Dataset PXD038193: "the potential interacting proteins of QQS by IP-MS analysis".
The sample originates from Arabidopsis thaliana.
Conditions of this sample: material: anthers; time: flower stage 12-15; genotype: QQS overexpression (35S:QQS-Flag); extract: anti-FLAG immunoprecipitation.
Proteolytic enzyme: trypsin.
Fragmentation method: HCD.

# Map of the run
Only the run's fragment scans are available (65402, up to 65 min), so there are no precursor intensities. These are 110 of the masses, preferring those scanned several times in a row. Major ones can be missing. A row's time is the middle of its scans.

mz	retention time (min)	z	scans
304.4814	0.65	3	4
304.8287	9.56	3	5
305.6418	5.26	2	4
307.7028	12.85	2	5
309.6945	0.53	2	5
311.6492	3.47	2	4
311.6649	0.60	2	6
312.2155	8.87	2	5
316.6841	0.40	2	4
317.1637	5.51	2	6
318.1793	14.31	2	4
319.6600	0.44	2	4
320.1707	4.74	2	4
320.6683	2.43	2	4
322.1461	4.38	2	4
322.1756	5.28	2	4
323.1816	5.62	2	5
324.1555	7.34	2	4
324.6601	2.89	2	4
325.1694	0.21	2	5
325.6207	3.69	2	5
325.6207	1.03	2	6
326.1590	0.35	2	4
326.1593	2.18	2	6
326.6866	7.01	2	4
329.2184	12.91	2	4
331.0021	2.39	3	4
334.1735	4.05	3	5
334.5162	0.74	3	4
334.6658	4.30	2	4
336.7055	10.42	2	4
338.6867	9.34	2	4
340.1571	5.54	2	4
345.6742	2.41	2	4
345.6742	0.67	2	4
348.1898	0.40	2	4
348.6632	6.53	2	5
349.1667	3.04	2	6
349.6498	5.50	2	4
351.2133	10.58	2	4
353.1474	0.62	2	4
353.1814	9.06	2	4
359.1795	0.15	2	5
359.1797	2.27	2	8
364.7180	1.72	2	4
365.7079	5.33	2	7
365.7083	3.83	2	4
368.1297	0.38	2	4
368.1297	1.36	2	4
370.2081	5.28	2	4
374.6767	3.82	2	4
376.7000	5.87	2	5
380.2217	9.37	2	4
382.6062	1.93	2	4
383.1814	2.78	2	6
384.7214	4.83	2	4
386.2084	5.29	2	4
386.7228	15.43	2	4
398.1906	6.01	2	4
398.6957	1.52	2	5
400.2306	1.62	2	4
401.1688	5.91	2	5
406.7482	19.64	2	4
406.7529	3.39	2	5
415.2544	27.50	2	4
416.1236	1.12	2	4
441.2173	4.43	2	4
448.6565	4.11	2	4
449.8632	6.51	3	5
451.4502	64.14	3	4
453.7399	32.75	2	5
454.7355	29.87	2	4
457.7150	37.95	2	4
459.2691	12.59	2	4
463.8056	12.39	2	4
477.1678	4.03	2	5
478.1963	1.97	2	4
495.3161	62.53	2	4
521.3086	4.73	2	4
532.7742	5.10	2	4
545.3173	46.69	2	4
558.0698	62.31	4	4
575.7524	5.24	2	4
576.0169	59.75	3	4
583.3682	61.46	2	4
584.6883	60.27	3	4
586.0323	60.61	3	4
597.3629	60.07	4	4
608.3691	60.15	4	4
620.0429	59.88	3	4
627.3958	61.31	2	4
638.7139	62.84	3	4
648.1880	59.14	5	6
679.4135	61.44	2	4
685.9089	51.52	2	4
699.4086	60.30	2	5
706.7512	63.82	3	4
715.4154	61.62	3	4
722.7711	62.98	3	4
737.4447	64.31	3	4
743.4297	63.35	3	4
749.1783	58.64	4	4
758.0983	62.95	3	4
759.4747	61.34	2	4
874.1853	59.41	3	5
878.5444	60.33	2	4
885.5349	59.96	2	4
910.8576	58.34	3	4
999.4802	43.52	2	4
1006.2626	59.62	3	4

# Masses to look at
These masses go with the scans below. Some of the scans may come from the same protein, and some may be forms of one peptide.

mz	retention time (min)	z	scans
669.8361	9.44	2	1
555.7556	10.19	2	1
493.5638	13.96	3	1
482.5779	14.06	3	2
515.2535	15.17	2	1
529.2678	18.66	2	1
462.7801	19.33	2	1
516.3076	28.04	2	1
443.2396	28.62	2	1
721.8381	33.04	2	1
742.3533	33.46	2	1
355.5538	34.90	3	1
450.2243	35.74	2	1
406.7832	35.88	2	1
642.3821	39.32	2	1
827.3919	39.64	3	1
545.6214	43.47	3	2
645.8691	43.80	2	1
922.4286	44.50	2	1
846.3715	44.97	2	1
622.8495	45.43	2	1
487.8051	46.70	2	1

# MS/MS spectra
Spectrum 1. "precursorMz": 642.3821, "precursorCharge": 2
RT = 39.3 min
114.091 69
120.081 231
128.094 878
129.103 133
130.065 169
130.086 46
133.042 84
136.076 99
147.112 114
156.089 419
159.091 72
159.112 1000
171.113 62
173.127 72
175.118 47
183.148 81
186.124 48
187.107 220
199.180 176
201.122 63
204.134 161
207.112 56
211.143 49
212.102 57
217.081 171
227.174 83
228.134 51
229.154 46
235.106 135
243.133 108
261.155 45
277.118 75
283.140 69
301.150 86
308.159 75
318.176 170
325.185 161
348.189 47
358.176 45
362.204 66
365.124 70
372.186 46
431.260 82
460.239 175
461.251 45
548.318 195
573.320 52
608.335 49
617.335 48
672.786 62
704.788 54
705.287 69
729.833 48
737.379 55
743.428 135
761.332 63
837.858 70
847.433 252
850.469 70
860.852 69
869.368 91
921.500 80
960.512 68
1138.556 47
Peak labels:
m/z 147.11: y_1
m/z 460.24: y_4
m/z 573.32: y_5
m/z 743.43: y_7
m/z 227.17: b_2
m/z 129.10: y_1-H2O
m/z 130.09: y_1-NH3
m/z 199.18: a_2
Top candidate: LLNTVGILPTDK (90%)
From: AAA-type ATPase family protein / ankyrin repeat family protein (At3g24530, Q9C5C7)
Another precursor seems to contribute: FGC(cam)ALEFVTNK (2+), giving y_2 261.16, y_3 362.20, b_3 365.12, y_5 608.34, y_6 737.38, y_7 850.47, y_8 921.50, y_10 1138.56

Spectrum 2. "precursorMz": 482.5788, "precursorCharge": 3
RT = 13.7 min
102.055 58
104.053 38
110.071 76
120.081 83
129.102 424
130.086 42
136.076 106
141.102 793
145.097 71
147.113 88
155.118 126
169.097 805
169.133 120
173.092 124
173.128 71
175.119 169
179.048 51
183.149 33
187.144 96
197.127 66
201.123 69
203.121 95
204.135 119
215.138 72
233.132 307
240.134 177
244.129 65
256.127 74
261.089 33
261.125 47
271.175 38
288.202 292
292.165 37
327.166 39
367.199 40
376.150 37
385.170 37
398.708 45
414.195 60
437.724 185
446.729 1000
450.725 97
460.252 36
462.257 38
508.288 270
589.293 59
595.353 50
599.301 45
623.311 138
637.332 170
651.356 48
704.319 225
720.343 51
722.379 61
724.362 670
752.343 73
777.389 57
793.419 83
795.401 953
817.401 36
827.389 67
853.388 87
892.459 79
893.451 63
Peak labels:
m/z 175.12: y_1
m/z 288.20: y_2
m/z 795.40: y_7
m/z 462.26: y_8^2+
m/z 271.18: y_2-NH3
m/z 777.39: y_7-H2O
m/z 599.30: y_10-H2O^2+
m/z 203.12: a_2
m/z 102.06: imm(E)
m/z 104.05: imm(M)
m/z 110.07: imm(H)
m/z 136.08: imm(Y)
Top candidate: VMEYKPHDASLR (30%)
From: Eukaryotic translation initiation factor NCBP (NCBP, Q9FK59), if the peptide is right

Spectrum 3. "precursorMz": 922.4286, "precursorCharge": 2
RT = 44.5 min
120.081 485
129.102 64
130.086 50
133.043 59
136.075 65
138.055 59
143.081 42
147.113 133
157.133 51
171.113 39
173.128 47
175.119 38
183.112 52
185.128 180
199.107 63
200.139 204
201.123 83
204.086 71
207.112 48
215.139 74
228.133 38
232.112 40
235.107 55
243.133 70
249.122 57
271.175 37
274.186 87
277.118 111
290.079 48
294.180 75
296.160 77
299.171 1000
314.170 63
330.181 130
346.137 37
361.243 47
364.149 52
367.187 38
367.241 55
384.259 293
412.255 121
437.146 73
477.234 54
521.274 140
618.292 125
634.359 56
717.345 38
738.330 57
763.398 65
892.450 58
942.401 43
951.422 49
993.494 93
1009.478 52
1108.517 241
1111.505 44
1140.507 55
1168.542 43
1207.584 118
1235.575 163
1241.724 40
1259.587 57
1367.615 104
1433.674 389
Peak labels:
m/z 147.11: y_1
m/z 361.24: y_3
m/z 521.27: y_4
m/z 634.36: y_5
m/z 763.40: y_6
m/z 892.45: y_7
m/z 993.49: y_8
m/z 1108.52: y_9
m/z 1207.58: y_10
m/z 1367.62: y_11
m/z 201.12: b_2
m/z 477.23: b_4
m/z 129.10: y_1-H2O
m/z 130.09: y_1-NH3
m/z 183.11: b_2-H2O
m/z 330.18: b_3-H2O
m/z 173.13: a_2
m/z 346.14: internal SFE-H2O
m/z 364.15: internal SFE
m/z 437.15: internal FEC(cam)
m/z 120.08: imm(F)
m/z 133.04: imm(C(cam))
Top candidate: LSFEC(cam)VDTEEIC(cam)TIK (99%)
From: AAA-type ATPase family protein / ankyrin repeat family protein (At3g24530, Q9C5C7)

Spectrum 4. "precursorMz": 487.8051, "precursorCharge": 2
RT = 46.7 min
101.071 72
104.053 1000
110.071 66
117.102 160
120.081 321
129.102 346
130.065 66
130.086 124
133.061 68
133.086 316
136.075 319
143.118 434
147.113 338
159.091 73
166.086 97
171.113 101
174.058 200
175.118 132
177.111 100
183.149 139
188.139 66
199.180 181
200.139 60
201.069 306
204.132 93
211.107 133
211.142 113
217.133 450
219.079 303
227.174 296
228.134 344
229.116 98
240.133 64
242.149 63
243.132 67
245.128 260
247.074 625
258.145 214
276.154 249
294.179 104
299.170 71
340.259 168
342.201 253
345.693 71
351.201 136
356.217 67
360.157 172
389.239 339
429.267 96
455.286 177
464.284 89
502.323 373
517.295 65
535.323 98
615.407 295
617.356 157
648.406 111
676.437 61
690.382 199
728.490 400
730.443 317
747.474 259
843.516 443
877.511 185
Peak labels:
m/z 147.11: y_1
m/z 294.18: y_2
m/z 464.28: y_4
m/z 535.32: y_5
m/z 648.41: y_6
m/z 747.47: y_7
m/z 228.13: b_2
m/z 129.10: y_1-H2O
m/z 130.09: y_1-NH3
m/z 730.44: y_7-NH3
m/z 211.11: b_2-NH3
m/z 200.14: a_2
m/z 101.07: imm(Q)
m/z 120.08: imm(F)
Top candidate: VQVLAGLFK (99%)
From: Transducin family protein / WD-40 repeat family protein (At2g46560, F4IJ68)

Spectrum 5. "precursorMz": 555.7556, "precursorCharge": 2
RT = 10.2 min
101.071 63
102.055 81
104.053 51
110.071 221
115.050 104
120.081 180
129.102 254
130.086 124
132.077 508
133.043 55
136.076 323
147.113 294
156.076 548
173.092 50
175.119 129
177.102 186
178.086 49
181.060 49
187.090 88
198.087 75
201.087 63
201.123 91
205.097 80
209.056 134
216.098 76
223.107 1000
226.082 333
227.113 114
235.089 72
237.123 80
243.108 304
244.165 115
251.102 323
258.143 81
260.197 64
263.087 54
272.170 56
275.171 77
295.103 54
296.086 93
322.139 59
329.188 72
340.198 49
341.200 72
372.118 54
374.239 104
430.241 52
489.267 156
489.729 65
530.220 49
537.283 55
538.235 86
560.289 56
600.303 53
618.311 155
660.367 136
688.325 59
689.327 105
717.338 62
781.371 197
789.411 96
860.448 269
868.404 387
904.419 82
Peak labels:
m/z 147.11: y_1
m/z 260.20: y_2
m/z 374.24: y_3
m/z 489.27: y_4
m/z 618.31: y_5
m/z 781.37: y_6
m/z 868.40: y_7
m/z 243.11: b_2
m/z 129.10: y_1-H2O
m/z 130.09: y_1-NH3
m/z 600.30: y_5-H2O
m/z 489.73: y_8-H2O^2+
m/z 226.08: b_2-NH3
m/z 101.07: imm(Q)
m/z 102.06: imm(E)
m/z 136.08: imm(Y)
Top candidate: NQSYEDNIK (99%)
From: Eukaryotic translation initiation factor NCBP (NCBP, Q9FK59)

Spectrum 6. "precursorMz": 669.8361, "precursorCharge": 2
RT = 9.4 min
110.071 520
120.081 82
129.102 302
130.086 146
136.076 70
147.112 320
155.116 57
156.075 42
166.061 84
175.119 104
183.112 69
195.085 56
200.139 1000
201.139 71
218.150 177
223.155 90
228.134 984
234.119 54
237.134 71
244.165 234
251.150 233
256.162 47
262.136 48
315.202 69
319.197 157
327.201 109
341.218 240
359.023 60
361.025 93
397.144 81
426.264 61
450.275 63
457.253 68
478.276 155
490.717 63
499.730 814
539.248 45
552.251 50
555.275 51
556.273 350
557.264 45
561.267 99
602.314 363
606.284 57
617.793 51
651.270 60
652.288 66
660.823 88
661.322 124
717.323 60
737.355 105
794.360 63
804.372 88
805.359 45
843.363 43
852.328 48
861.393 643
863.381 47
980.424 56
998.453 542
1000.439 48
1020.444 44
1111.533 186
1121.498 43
Peak labels:
m/z 147.11: y_1
m/z 218.15: y_2
m/z 319.20: y_3
m/z 602.31: y_6
m/z 804.37: y_8
m/z 861.39: y_9
m/z 998.45: y_10
m/z 499.73: y_10^2+
m/z 1111.53: y_11
m/z 556.27: y_11^2+
m/z 228.13: b_2
m/z 341.22: b_3
m/z 478.28: b_4
m/z 737.36: b_7
m/z 561.27: b_11^2+
m/z 129.10: y_1-H2O
m/z 130.09: y_1-NH3
m/z 200.14: a_2
m/z 661.32: prec-NH3^2+
m/z 223.16: internal IH-CO
m/z 251.15: internal IH
m/z 397.14: internal HGSD
m/z 110.07: imm(H)
Top candidate: NIIHGSDGPETAK (99%)
From: Nucleoside diphosphate kinase III, chloroplastic/mitochondrial (NDPK3, O49203) (or a close relative)

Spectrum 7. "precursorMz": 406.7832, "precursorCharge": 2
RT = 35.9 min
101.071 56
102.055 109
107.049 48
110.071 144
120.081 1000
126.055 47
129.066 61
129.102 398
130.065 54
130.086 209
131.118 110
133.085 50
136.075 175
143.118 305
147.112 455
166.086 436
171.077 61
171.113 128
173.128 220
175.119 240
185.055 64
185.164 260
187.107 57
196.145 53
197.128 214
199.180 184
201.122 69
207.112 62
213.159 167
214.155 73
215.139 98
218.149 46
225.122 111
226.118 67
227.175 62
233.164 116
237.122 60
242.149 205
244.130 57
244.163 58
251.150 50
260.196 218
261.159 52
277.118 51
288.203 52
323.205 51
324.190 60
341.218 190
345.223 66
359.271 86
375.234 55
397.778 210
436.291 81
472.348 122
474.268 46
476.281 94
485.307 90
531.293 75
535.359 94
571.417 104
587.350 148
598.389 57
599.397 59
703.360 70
Peak labels:
m/z 147.11: y_1
m/z 260.20: y_2
m/z 472.35: y_4
m/z 571.42: y_5
m/z 242.15: b_2
m/z 341.22: b_3
m/z 129.10: y_1-H2O
m/z 130.09: y_1-NH3
m/z 225.12: b_2-NH3
m/z 323.21: b_3-H2O
m/z 324.19: b_3-NH3
m/z 436.29: b_4-H2O
m/z 535.36: b_5-H2O
m/z 101.07: a_1
m/z 214.16: a_2
m/z 397.78: prec-H2O^2+
Top candidate: QLVLVLK (98%)
From: Transducin family protein / WD-40 repeat family protein (At2g46560, F4IJ68)

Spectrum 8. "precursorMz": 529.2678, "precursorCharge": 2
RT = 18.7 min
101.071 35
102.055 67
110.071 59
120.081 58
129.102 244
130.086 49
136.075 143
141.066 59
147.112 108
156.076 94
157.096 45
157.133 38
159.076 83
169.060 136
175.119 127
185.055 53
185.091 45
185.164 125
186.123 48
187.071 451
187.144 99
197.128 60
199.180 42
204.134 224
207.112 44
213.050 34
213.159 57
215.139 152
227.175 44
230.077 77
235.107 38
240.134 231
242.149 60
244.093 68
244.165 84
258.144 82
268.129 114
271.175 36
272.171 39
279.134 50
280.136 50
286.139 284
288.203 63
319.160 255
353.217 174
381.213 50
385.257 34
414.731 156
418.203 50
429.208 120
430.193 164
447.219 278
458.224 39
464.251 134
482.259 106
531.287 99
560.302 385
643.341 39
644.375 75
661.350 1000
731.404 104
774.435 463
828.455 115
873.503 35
Peak labels:
m/z 175.12: y_1
m/z 418.20: y_3
m/z 531.29: y_4
m/z 644.38: y_5
m/z 731.40: y_6
m/z 828.46: y_7
m/z 414.73: y_7^2+
m/z 230.08: b_2
m/z 213.05: b_2-NH3
m/z 102.06: imm(E)
Top candidate: DNPSLLNER (90%)
From: AAA-type ATPase family protein / ankyrin repeat family protein (At3g24530, Q9C5C7)

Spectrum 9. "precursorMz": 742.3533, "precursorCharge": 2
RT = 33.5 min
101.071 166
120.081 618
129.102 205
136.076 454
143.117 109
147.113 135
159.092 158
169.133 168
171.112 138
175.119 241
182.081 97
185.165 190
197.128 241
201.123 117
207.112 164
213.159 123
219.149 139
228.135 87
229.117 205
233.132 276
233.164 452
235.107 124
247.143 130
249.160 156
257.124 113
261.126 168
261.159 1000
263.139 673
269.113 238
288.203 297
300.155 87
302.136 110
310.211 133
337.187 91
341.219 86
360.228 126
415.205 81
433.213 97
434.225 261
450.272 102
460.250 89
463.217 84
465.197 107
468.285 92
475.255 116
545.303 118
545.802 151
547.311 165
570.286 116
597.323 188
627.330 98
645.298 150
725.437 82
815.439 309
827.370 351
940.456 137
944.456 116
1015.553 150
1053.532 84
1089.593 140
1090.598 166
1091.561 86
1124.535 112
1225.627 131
Peak labels:
m/z 175.12: y_1
m/z 463.22: b_4
m/z 120.08: imm(F)
m/z 136.08: imm(Y)
Top candidate: AEYVAMAANSGFPR (60%)
From: Indole glucosinolate O-methyltransferase 5 (IGMT5, Q9SRD4), if the peptide is right

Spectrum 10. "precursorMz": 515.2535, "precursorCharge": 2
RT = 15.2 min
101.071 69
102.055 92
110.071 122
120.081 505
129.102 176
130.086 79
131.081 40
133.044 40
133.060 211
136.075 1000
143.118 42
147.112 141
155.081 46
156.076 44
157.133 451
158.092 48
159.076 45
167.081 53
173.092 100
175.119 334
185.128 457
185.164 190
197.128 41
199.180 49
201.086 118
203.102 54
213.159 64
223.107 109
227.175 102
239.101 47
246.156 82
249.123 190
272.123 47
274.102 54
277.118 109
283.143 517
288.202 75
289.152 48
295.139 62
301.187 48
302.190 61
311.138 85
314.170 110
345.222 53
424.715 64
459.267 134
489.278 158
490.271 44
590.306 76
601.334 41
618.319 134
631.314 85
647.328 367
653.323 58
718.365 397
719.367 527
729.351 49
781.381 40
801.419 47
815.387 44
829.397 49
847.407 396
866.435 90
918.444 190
Peak labels:
m/z 175.12: y_1
m/z 489.28: y_4
m/z 618.32: y_5
m/z 719.37: y_6
m/z 866.44: y_7
m/z 311.14: b_2
m/z 158.09: y_1-NH3
m/z 424.72: y_7-H2O^2+
m/z 283.14: a_2
m/z 101.07: imm(Q)
m/z 102.06: imm(E)
m/z 120.08: imm(F)
m/z 136.08: imm(Y)
Top candidate: YFTESQVR (99%)
From: Splicing factor U2af large subunit A (U2AF65A, O23212)

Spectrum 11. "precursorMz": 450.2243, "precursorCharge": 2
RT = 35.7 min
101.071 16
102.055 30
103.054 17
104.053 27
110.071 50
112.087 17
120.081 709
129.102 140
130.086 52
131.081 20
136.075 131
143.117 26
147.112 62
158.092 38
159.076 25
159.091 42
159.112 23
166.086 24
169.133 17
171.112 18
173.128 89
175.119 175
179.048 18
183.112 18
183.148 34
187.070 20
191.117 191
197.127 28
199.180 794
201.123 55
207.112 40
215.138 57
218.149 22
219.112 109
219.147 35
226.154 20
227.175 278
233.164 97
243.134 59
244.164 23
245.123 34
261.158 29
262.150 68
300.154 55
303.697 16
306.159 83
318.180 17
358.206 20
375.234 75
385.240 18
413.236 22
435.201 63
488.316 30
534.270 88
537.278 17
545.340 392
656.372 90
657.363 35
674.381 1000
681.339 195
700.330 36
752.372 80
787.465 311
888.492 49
Peak labels:
m/z 175.12: y_1
m/z 306.16: y_2
m/z 435.20: y_3
m/z 534.27: y_4
m/z 681.34: y_5
m/z 752.37: y_6
m/z 219.11: b_2
m/z 158.09: y_1-NH3
m/z 191.12: a_2
m/z 318.18: internal AFV
m/z 102.06: imm(E)
m/z 104.05: imm(M)
m/z 112.09: imm(R-NH3)
m/z 120.08: imm(F)
Top candidate: FAFVEMR (99%)
From: Splicing factor U2af large subunit A (U2AF65A, O23212) (or a close relative)

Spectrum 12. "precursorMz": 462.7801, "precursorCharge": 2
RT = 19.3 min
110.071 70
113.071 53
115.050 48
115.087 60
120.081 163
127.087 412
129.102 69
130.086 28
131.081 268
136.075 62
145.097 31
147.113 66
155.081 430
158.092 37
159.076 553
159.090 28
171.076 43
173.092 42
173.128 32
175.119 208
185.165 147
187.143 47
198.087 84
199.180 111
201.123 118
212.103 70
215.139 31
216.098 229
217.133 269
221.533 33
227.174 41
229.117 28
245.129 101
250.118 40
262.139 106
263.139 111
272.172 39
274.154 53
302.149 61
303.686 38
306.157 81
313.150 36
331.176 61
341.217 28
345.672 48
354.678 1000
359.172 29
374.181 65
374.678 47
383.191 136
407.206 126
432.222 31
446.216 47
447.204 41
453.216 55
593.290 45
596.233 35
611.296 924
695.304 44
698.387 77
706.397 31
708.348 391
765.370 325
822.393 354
Peak labels:
m/z 175.12: y_1
m/z 272.17: y_2
m/z 698.39: y_6
m/z 227.17: b_2
m/z 158.09: y_1-NH3
m/z 199.18: a_2
Top candidate: LIVTPEPR (85%)
From: Phospholipase A I (PLA1, F4HX15)
Another precursor seems to contribute: TGGPFGTMR (2+), giving b_2 159.08, b_3 216.10, y_2 306.16, b_4 313.15, y_3 407.21, y_5 611.30, y_6 708.35, y_7 765.37, y_8 822.39

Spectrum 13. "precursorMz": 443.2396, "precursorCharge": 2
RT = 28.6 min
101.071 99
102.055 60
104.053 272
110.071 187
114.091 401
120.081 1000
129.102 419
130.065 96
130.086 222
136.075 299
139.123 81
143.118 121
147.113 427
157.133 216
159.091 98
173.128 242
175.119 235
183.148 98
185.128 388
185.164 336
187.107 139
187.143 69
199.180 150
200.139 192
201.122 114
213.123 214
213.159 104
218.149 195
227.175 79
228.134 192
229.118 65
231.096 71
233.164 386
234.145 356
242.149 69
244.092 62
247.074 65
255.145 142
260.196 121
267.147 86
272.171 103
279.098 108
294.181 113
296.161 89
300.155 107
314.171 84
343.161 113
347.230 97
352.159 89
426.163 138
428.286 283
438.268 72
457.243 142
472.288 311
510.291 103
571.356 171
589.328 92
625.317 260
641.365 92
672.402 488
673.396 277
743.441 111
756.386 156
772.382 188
Peak labels:
m/z 147.11: y_1
m/z 234.15: y_2
m/z 347.23: y_3
m/z 510.29: y_4
m/z 625.32: y_5
m/z 772.38: y_6
m/z 129.10: y_1-H2O
m/z 130.09: y_1-NH3
m/z 233.16: a_2
m/z 426.16: internal FDY
m/z 120.08: imm(F)
m/z 136.08: imm(Y)
Top candidate: LFDYISK (99%)
From: Indole glucosinolate O-methyltransferase 5 (IGMT5, Q9SRD4)

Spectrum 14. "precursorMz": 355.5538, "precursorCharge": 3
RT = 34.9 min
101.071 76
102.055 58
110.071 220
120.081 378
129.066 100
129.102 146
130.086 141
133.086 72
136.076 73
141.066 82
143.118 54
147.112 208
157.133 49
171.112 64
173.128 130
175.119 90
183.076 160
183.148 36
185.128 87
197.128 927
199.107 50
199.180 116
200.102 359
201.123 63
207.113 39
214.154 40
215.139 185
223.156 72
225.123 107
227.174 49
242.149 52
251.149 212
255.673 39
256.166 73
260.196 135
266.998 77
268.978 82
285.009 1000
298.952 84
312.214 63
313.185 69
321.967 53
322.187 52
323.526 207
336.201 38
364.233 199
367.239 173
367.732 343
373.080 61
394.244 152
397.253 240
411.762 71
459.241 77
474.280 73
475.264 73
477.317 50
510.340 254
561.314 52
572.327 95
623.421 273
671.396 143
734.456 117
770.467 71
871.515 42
Peak labels:
m/z 147.11: y_1
m/z 260.20: y_2
m/z 397.25: y_3
m/z 510.34: y_4
m/z 255.67: y_4^2+
m/z 623.42: y_5
m/z 312.21: y_5^2+
m/z 411.76: y_7^2+
m/z 129.10: y_1-H2O
m/z 130.09: y_1-NH3
m/z 734.46: y_6-NH3
m/z 367.73: y_6-NH3^2+
m/z 225.12: b_2-H2O
m/z 102.06: a_1
m/z 215.14: a_2
m/z 313.19: internal LAQ
m/z 364.23: internal ILH
m/z 477.32: internal ILHI
m/z 101.07: imm(Q)
m/z 110.07: imm(H)
Top candidate: ELAQILHIK (99%)
From: AAA-type ATPase family protein / ankyrin repeat family protein (At3g24530, Q9C5C7)
Another precursor seems to contribute: VPTVVLHFR (3+), giving y_1 175.12, b_2 197.13, y_2 322.19, y_3 459.24, y_4 572.33, y_5 671.40, y_6 770.47, y_7 871.52

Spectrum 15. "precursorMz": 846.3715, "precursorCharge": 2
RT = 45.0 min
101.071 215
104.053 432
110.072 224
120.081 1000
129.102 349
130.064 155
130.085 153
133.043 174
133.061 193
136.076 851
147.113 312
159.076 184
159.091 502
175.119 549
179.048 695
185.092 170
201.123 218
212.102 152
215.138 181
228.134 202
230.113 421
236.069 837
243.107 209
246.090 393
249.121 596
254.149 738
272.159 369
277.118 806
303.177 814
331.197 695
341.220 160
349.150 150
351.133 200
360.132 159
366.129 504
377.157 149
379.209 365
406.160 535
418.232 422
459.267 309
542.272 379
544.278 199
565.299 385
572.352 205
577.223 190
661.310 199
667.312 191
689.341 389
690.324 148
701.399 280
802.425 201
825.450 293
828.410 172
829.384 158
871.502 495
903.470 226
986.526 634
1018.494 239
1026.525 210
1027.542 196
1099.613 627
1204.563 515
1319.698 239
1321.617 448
Peak labels:
m/z 175.12: y_1
m/z 379.21: y_3
m/z 542.27: y_4
m/z 689.34: y_5
m/z 802.43: y_6
m/z 903.47: y_7
m/z 1018.49: y_8
m/z 1204.56: y_10
m/z 246.09: b_2
m/z 360.13: b_3
m/z 101.07: imm(Q)
m/z 104.05: imm(M)
m/z 120.08: imm(F)
m/z 136.08: imm(Y)
Top candidate: MNNQGEDTLFYGFR (90%)
From: AAA-type ATPase family protein / ankyrin repeat family protein (At3g24530, Q9C5C7)

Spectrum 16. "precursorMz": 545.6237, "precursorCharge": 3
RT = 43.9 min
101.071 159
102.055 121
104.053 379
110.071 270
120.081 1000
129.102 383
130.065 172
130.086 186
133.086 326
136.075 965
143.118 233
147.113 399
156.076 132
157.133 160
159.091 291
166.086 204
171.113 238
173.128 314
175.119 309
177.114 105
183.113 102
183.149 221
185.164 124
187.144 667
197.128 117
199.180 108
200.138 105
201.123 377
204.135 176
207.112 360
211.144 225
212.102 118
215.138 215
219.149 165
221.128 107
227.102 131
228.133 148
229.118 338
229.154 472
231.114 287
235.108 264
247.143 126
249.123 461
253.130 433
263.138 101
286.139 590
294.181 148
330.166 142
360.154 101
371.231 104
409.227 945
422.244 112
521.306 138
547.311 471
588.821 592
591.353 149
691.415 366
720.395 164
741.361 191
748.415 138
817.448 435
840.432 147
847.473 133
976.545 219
Peak labels:
m/z 147.11: y_1
m/z 204.14: y_2
m/z 588.82: y_12^2+
m/z 229.12: b_2
m/z 360.15: b_3
m/z 129.10: y_1-H2O
m/z 130.09: y_1-NH3
m/z 201.12: a_2
m/z 104.05: imm(M)
m/z 110.07: imm(H)
Top candidate: IDMVPPLSLDGGHVGK (90%)
From: Phospholipase A I (PLA1, F4HX15)

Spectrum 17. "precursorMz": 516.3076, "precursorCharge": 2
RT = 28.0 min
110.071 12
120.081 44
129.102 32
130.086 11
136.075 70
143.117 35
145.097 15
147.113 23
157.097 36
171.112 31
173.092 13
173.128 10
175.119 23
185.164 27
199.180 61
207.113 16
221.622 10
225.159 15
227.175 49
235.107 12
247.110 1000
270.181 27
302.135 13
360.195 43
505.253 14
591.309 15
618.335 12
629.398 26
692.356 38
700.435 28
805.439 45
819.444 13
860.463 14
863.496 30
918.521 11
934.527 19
Peak labels:
m/z 175.12: y_1
m/z 591.31: y_5
m/z 692.36: y_6
m/z 805.44: y_7
m/z 918.52: y_8
m/z 227.18: b_2
m/z 199.18: a_2
Top candidate: ILITSESLR (90%)
From: Phospholipase A I (PLA1, F4HX15)
Another precursor seems to contribute: VAYALAQGLK (2+), giving y_1 147.11, b_2 171.11, y_6 629.40, y_7 700.44, y_8 863.50, y_9 934.53

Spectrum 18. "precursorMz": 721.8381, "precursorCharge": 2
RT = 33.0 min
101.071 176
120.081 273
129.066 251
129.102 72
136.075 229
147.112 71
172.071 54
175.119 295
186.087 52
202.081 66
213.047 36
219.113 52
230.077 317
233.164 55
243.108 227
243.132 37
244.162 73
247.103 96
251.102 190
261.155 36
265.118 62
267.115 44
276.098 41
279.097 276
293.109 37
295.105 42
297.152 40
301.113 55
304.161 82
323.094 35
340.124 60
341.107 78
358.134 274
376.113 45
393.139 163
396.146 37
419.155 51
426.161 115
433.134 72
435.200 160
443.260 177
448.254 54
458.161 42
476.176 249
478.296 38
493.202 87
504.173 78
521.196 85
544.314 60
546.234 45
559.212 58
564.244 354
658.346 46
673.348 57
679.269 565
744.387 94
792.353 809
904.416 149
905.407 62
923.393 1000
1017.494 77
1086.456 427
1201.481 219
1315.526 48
Peak labels:
m/z 147.11: y_1
m/z 443.26: y_5
m/z 673.35: y_7
m/z 744.39: y_8
m/z 904.42: y_9
m/z 1017.49: y_10
m/z 279.10: b_2
m/z 426.16: b_3
m/z 129.10: y_1-H2O
m/z 251.10: a_2
m/z 120.08: imm(F)
m/z 136.08: imm(Y)
Top candidate: DYFLC(cam)AETPGAAK (99%)
From: At2g30880/F7F1.9 (SWAP70, Q8VYJ6)
Another precursor seems to contribute: GANDYMLDEMER (2+), giving b_2 129.07, y_1 175.12, b_3 243.11, y_2 304.16, b_4 358.13, y_3 435.20, b_5 521.20, y_4 564.24, y_5 679.27, y_6 792.35, y_7 923.39, y_8 1086.46, y_9 1201.48, y_10 1315.53

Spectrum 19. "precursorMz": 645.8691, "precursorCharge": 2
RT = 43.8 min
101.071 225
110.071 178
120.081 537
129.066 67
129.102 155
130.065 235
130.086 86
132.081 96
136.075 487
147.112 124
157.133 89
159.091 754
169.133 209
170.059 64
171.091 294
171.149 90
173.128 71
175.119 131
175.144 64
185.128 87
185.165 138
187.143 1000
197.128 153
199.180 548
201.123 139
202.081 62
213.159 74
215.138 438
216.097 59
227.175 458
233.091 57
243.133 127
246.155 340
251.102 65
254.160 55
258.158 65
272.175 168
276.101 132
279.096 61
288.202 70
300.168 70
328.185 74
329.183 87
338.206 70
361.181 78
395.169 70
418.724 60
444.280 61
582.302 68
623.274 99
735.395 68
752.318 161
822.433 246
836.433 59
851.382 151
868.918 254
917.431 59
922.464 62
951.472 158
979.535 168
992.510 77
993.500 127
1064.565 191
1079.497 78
Peak labels:
m/z 147.11: y_1
m/z 735.40: y_7
m/z 822.43: y_8
m/z 951.47: y_9
m/z 1064.57: y_10
m/z 227.18: b_2
m/z 129.10: y_1-H2O
m/z 130.09: y_1-NH3
m/z 201.12: y_2-NH3
m/z 329.18: y_3-H2O
m/z 199.18: a_2
m/z 216.10: internal SGA
m/z 120.08: imm(F)
Top candidate: LLLESGAFIEAK (90%)
From: AAA-type ATPase family protein / ankyrin repeat family protein (At3g24530, Q9C5C7)
Another precursor seems to contribute: VPPRPPGYAFVEFDDAR (3+), giving y_1 175.12, b_2 197.13, y_2 246.16, y_3 361.18, y_5 623.27, y_6 752.32, y_7 851.38

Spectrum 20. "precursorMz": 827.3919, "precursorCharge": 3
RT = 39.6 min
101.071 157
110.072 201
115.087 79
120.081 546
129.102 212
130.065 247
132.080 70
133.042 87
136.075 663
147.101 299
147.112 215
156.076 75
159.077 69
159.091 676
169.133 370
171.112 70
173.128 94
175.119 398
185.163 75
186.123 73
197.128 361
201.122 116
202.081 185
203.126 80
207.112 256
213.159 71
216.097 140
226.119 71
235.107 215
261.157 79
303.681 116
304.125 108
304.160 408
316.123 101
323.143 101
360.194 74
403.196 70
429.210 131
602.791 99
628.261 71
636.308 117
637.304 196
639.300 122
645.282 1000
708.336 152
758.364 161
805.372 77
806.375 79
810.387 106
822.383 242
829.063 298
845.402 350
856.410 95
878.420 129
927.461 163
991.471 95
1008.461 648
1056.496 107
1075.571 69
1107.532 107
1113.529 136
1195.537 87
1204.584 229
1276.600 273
Peak labels:
m/z 175.12: y_1
m/z 304.16: y_2
m/z 645.28: y_5
m/z 323.14: y_5^2+
m/z 758.36: y_6
m/z 845.40: y_7
m/z 1008.46: y_8
m/z 1107.53: y_9
m/z 1204.58: y_10
m/z 602.79: y_10^2+
m/z 235.11: b_2
m/z 1056.50: b_10
m/z 1113.53: b_11
m/z 1276.60: b_12
m/z 628.26: y_5-NH3
m/z 304.13: b_3-H2O
m/z 403.20: b_4-H2O
m/z 207.11: a_2
m/z 169.13: internal PV-CO
m/z 173.13: internal SI-CO
m/z 197.13: internal PV
m/z 201.12: internal SI
m/z 110.07: imm(H)
m/z 120.08: imm(F)
m/z 136.08: imm(Y)
Top candidate: FSSVVENHGVGYPVYSIPEDER (99%)
From: Transducin family protein / WD-40 repeat family protein (At2g46560, F4IJ68)

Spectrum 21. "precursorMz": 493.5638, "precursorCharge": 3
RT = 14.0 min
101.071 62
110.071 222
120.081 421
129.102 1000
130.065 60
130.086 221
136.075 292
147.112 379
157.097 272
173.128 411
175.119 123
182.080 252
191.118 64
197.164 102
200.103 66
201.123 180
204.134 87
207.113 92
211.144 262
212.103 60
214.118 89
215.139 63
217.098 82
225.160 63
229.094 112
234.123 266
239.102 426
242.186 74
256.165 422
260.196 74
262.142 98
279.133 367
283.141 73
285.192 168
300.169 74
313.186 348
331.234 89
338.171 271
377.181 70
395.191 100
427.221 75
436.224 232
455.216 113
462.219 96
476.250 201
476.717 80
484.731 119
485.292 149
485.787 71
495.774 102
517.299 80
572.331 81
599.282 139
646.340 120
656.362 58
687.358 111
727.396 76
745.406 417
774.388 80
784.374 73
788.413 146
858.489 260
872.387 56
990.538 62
Peak labels:
m/z 147.11: y_1
m/z 262.14: y_2
m/z 462.22: y_4
m/z 599.28: y_5
m/z 129.10: y_1-H2O
m/z 130.09: y_1-NH3
m/z 234.12: a_2
m/z 110.07: imm(H)
m/z 120.08: imm(F)
Top candidate: NFSSTETLHAEDK (90%)
From: Ubiquitin carboxyl-terminal hydrolase 3 (UBP3, O24454) (or a close relative)
Another precursor seems to contribute: KLVEADALK (2+), giving b_2 242.19, y_2 260.20, y_3 331.23, y_5 517.30, y_6 646.34, b_6 656.36, b_7 727.40, y_7 745.41, y_8 858.49

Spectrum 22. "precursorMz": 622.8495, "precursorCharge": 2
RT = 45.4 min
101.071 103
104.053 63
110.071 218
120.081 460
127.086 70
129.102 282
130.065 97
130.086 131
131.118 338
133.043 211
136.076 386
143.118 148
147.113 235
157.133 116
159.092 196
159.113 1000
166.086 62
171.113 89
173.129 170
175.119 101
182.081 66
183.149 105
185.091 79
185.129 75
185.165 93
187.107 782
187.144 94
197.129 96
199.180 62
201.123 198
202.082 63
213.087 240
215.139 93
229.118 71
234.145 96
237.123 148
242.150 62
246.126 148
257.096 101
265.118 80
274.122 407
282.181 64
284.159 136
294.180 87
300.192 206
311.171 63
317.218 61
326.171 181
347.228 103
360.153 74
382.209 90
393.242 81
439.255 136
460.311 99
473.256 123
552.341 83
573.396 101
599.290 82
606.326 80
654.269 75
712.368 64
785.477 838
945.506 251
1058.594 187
Peak labels:
m/z 147.11: y_1
m/z 234.15: y_2
m/z 347.23: y_3
m/z 460.31: y_4
m/z 573.40: y_5
m/z 785.48: y_7
m/z 393.24: y_7^2+
m/z 945.51: y_8
m/z 473.26: y_8^2+
m/z 1058.59: y_9
m/z 187.11: b_2
m/z 300.19: b_3
m/z 129.10: y_1-H2O
m/z 130.09: y_1-NH3
m/z 282.18: b_3-H2O
m/z 159.11: a_2
m/z 326.17: internal PDI
m/z 439.26: internal PDIL
m/z 552.34: internal PDILL
m/z 133.04: imm(C(cam))
Top candidate: SVLC(cam)PDILLSK (99%)
From: Transducin family protein / WD-40 repeat family protein (At2g46560, F4IJ68)

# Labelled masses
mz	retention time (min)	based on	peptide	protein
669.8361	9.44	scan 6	NIIHGSDGPETAK	NDPK3 (or a close relative)
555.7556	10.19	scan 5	NQSYEDNIK	NCBP
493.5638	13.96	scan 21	NFSSTETLHAEDK	UBP3 (or a close relative)
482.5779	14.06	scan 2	VMEYKPHDASLR (only a guess)	NCBP, if the peptide is right
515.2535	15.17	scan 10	YFTESQVR	U2AF65A
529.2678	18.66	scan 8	DNPSLLNER	AAA-type ATPase family protein / ankyrin repeat family protein (Q9C5C7)
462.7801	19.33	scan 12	LIVTPEPR	PLA1
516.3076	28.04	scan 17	ILITSESLR	PLA1
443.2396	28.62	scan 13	LFDYISK	IGMT5
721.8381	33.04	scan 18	DYFLC(cam)AETPGAAK	SWAP70
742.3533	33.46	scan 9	AEYVAMAANSGFPR (uncertain)	IGMT5, if the peptide is right
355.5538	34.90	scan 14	ELAQILHIK	AAA-type ATPase family protein / ankyrin repeat family protein (Q9C5C7)
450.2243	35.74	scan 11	FAFVEMR	U2AF65A (or a close relative)
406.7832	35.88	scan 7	QLVLVLK	Transducin family protein / WD-40 repeat family protein (F4IJ68)
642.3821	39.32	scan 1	LLNTVGILPTDK	AAA-type ATPase family protein / ankyrin repeat family protein (Q9C5C7)
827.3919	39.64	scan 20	FSSVVENHGVGYPVYSIPEDER	Transducin family protein / WD-40 repeat family protein (F4IJ68)
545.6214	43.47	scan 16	IDMVPPLSLDGGHVGK	PLA1
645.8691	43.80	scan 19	LLLESGAFIEAK	AAA-type ATPase family protein / ankyrin repeat family protein (Q9C5C7)
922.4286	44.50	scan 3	LSFEC(cam)VDTEEIC(cam)TIK	AAA-type ATPase family protein / ankyrin repeat family protein (Q9C5C7)
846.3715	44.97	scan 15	MNNQGEDTLFYGFR	AAA-type ATPase family protein / ankyrin repeat family protein (Q9C5C7)
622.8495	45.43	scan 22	SVLC(cam)PDILLSK	Transducin family protein / WD-40 repeat family protein (F4IJ68)
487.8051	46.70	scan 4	VQVLAGLFK	Transducin family protein / WD-40 repeat family protein (F4IJ68)

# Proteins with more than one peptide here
- Scans 1, 3, 8, 14, 15 and 19: 6 peptides of AAA-type ATPase family protein / ankyrin repeat family protein (At3g24530, Q9C5C7). These scans cover residues 37-45, 105-116, 268-279, 386-408 and 454-468 of its 481 residues.
- Scans 4, 7, 20 and 22: 4 peptides of Transducin family protein / WD-40 repeat family protein (At2g46560, F4IJ68). These scans cover residues 1058-1068, 1278-1286, 1795-1816 and 1897-1903 of its 2513 residues.
- Scans 10 and 11: 2 peptides of Splicing factor U2af large subunit A (U2AF65A, O23212). These scans cover residues 288-294 and 369-376 of its 573 residues. 1 of the peptides could also come from a close relative.
- Scans 12, 16 and 17: 3 peptides of Phospholipase A I (PLA1, F4HX15). These scans cover residues 446-454, 460-467 and 984-999 of its 1309 residues.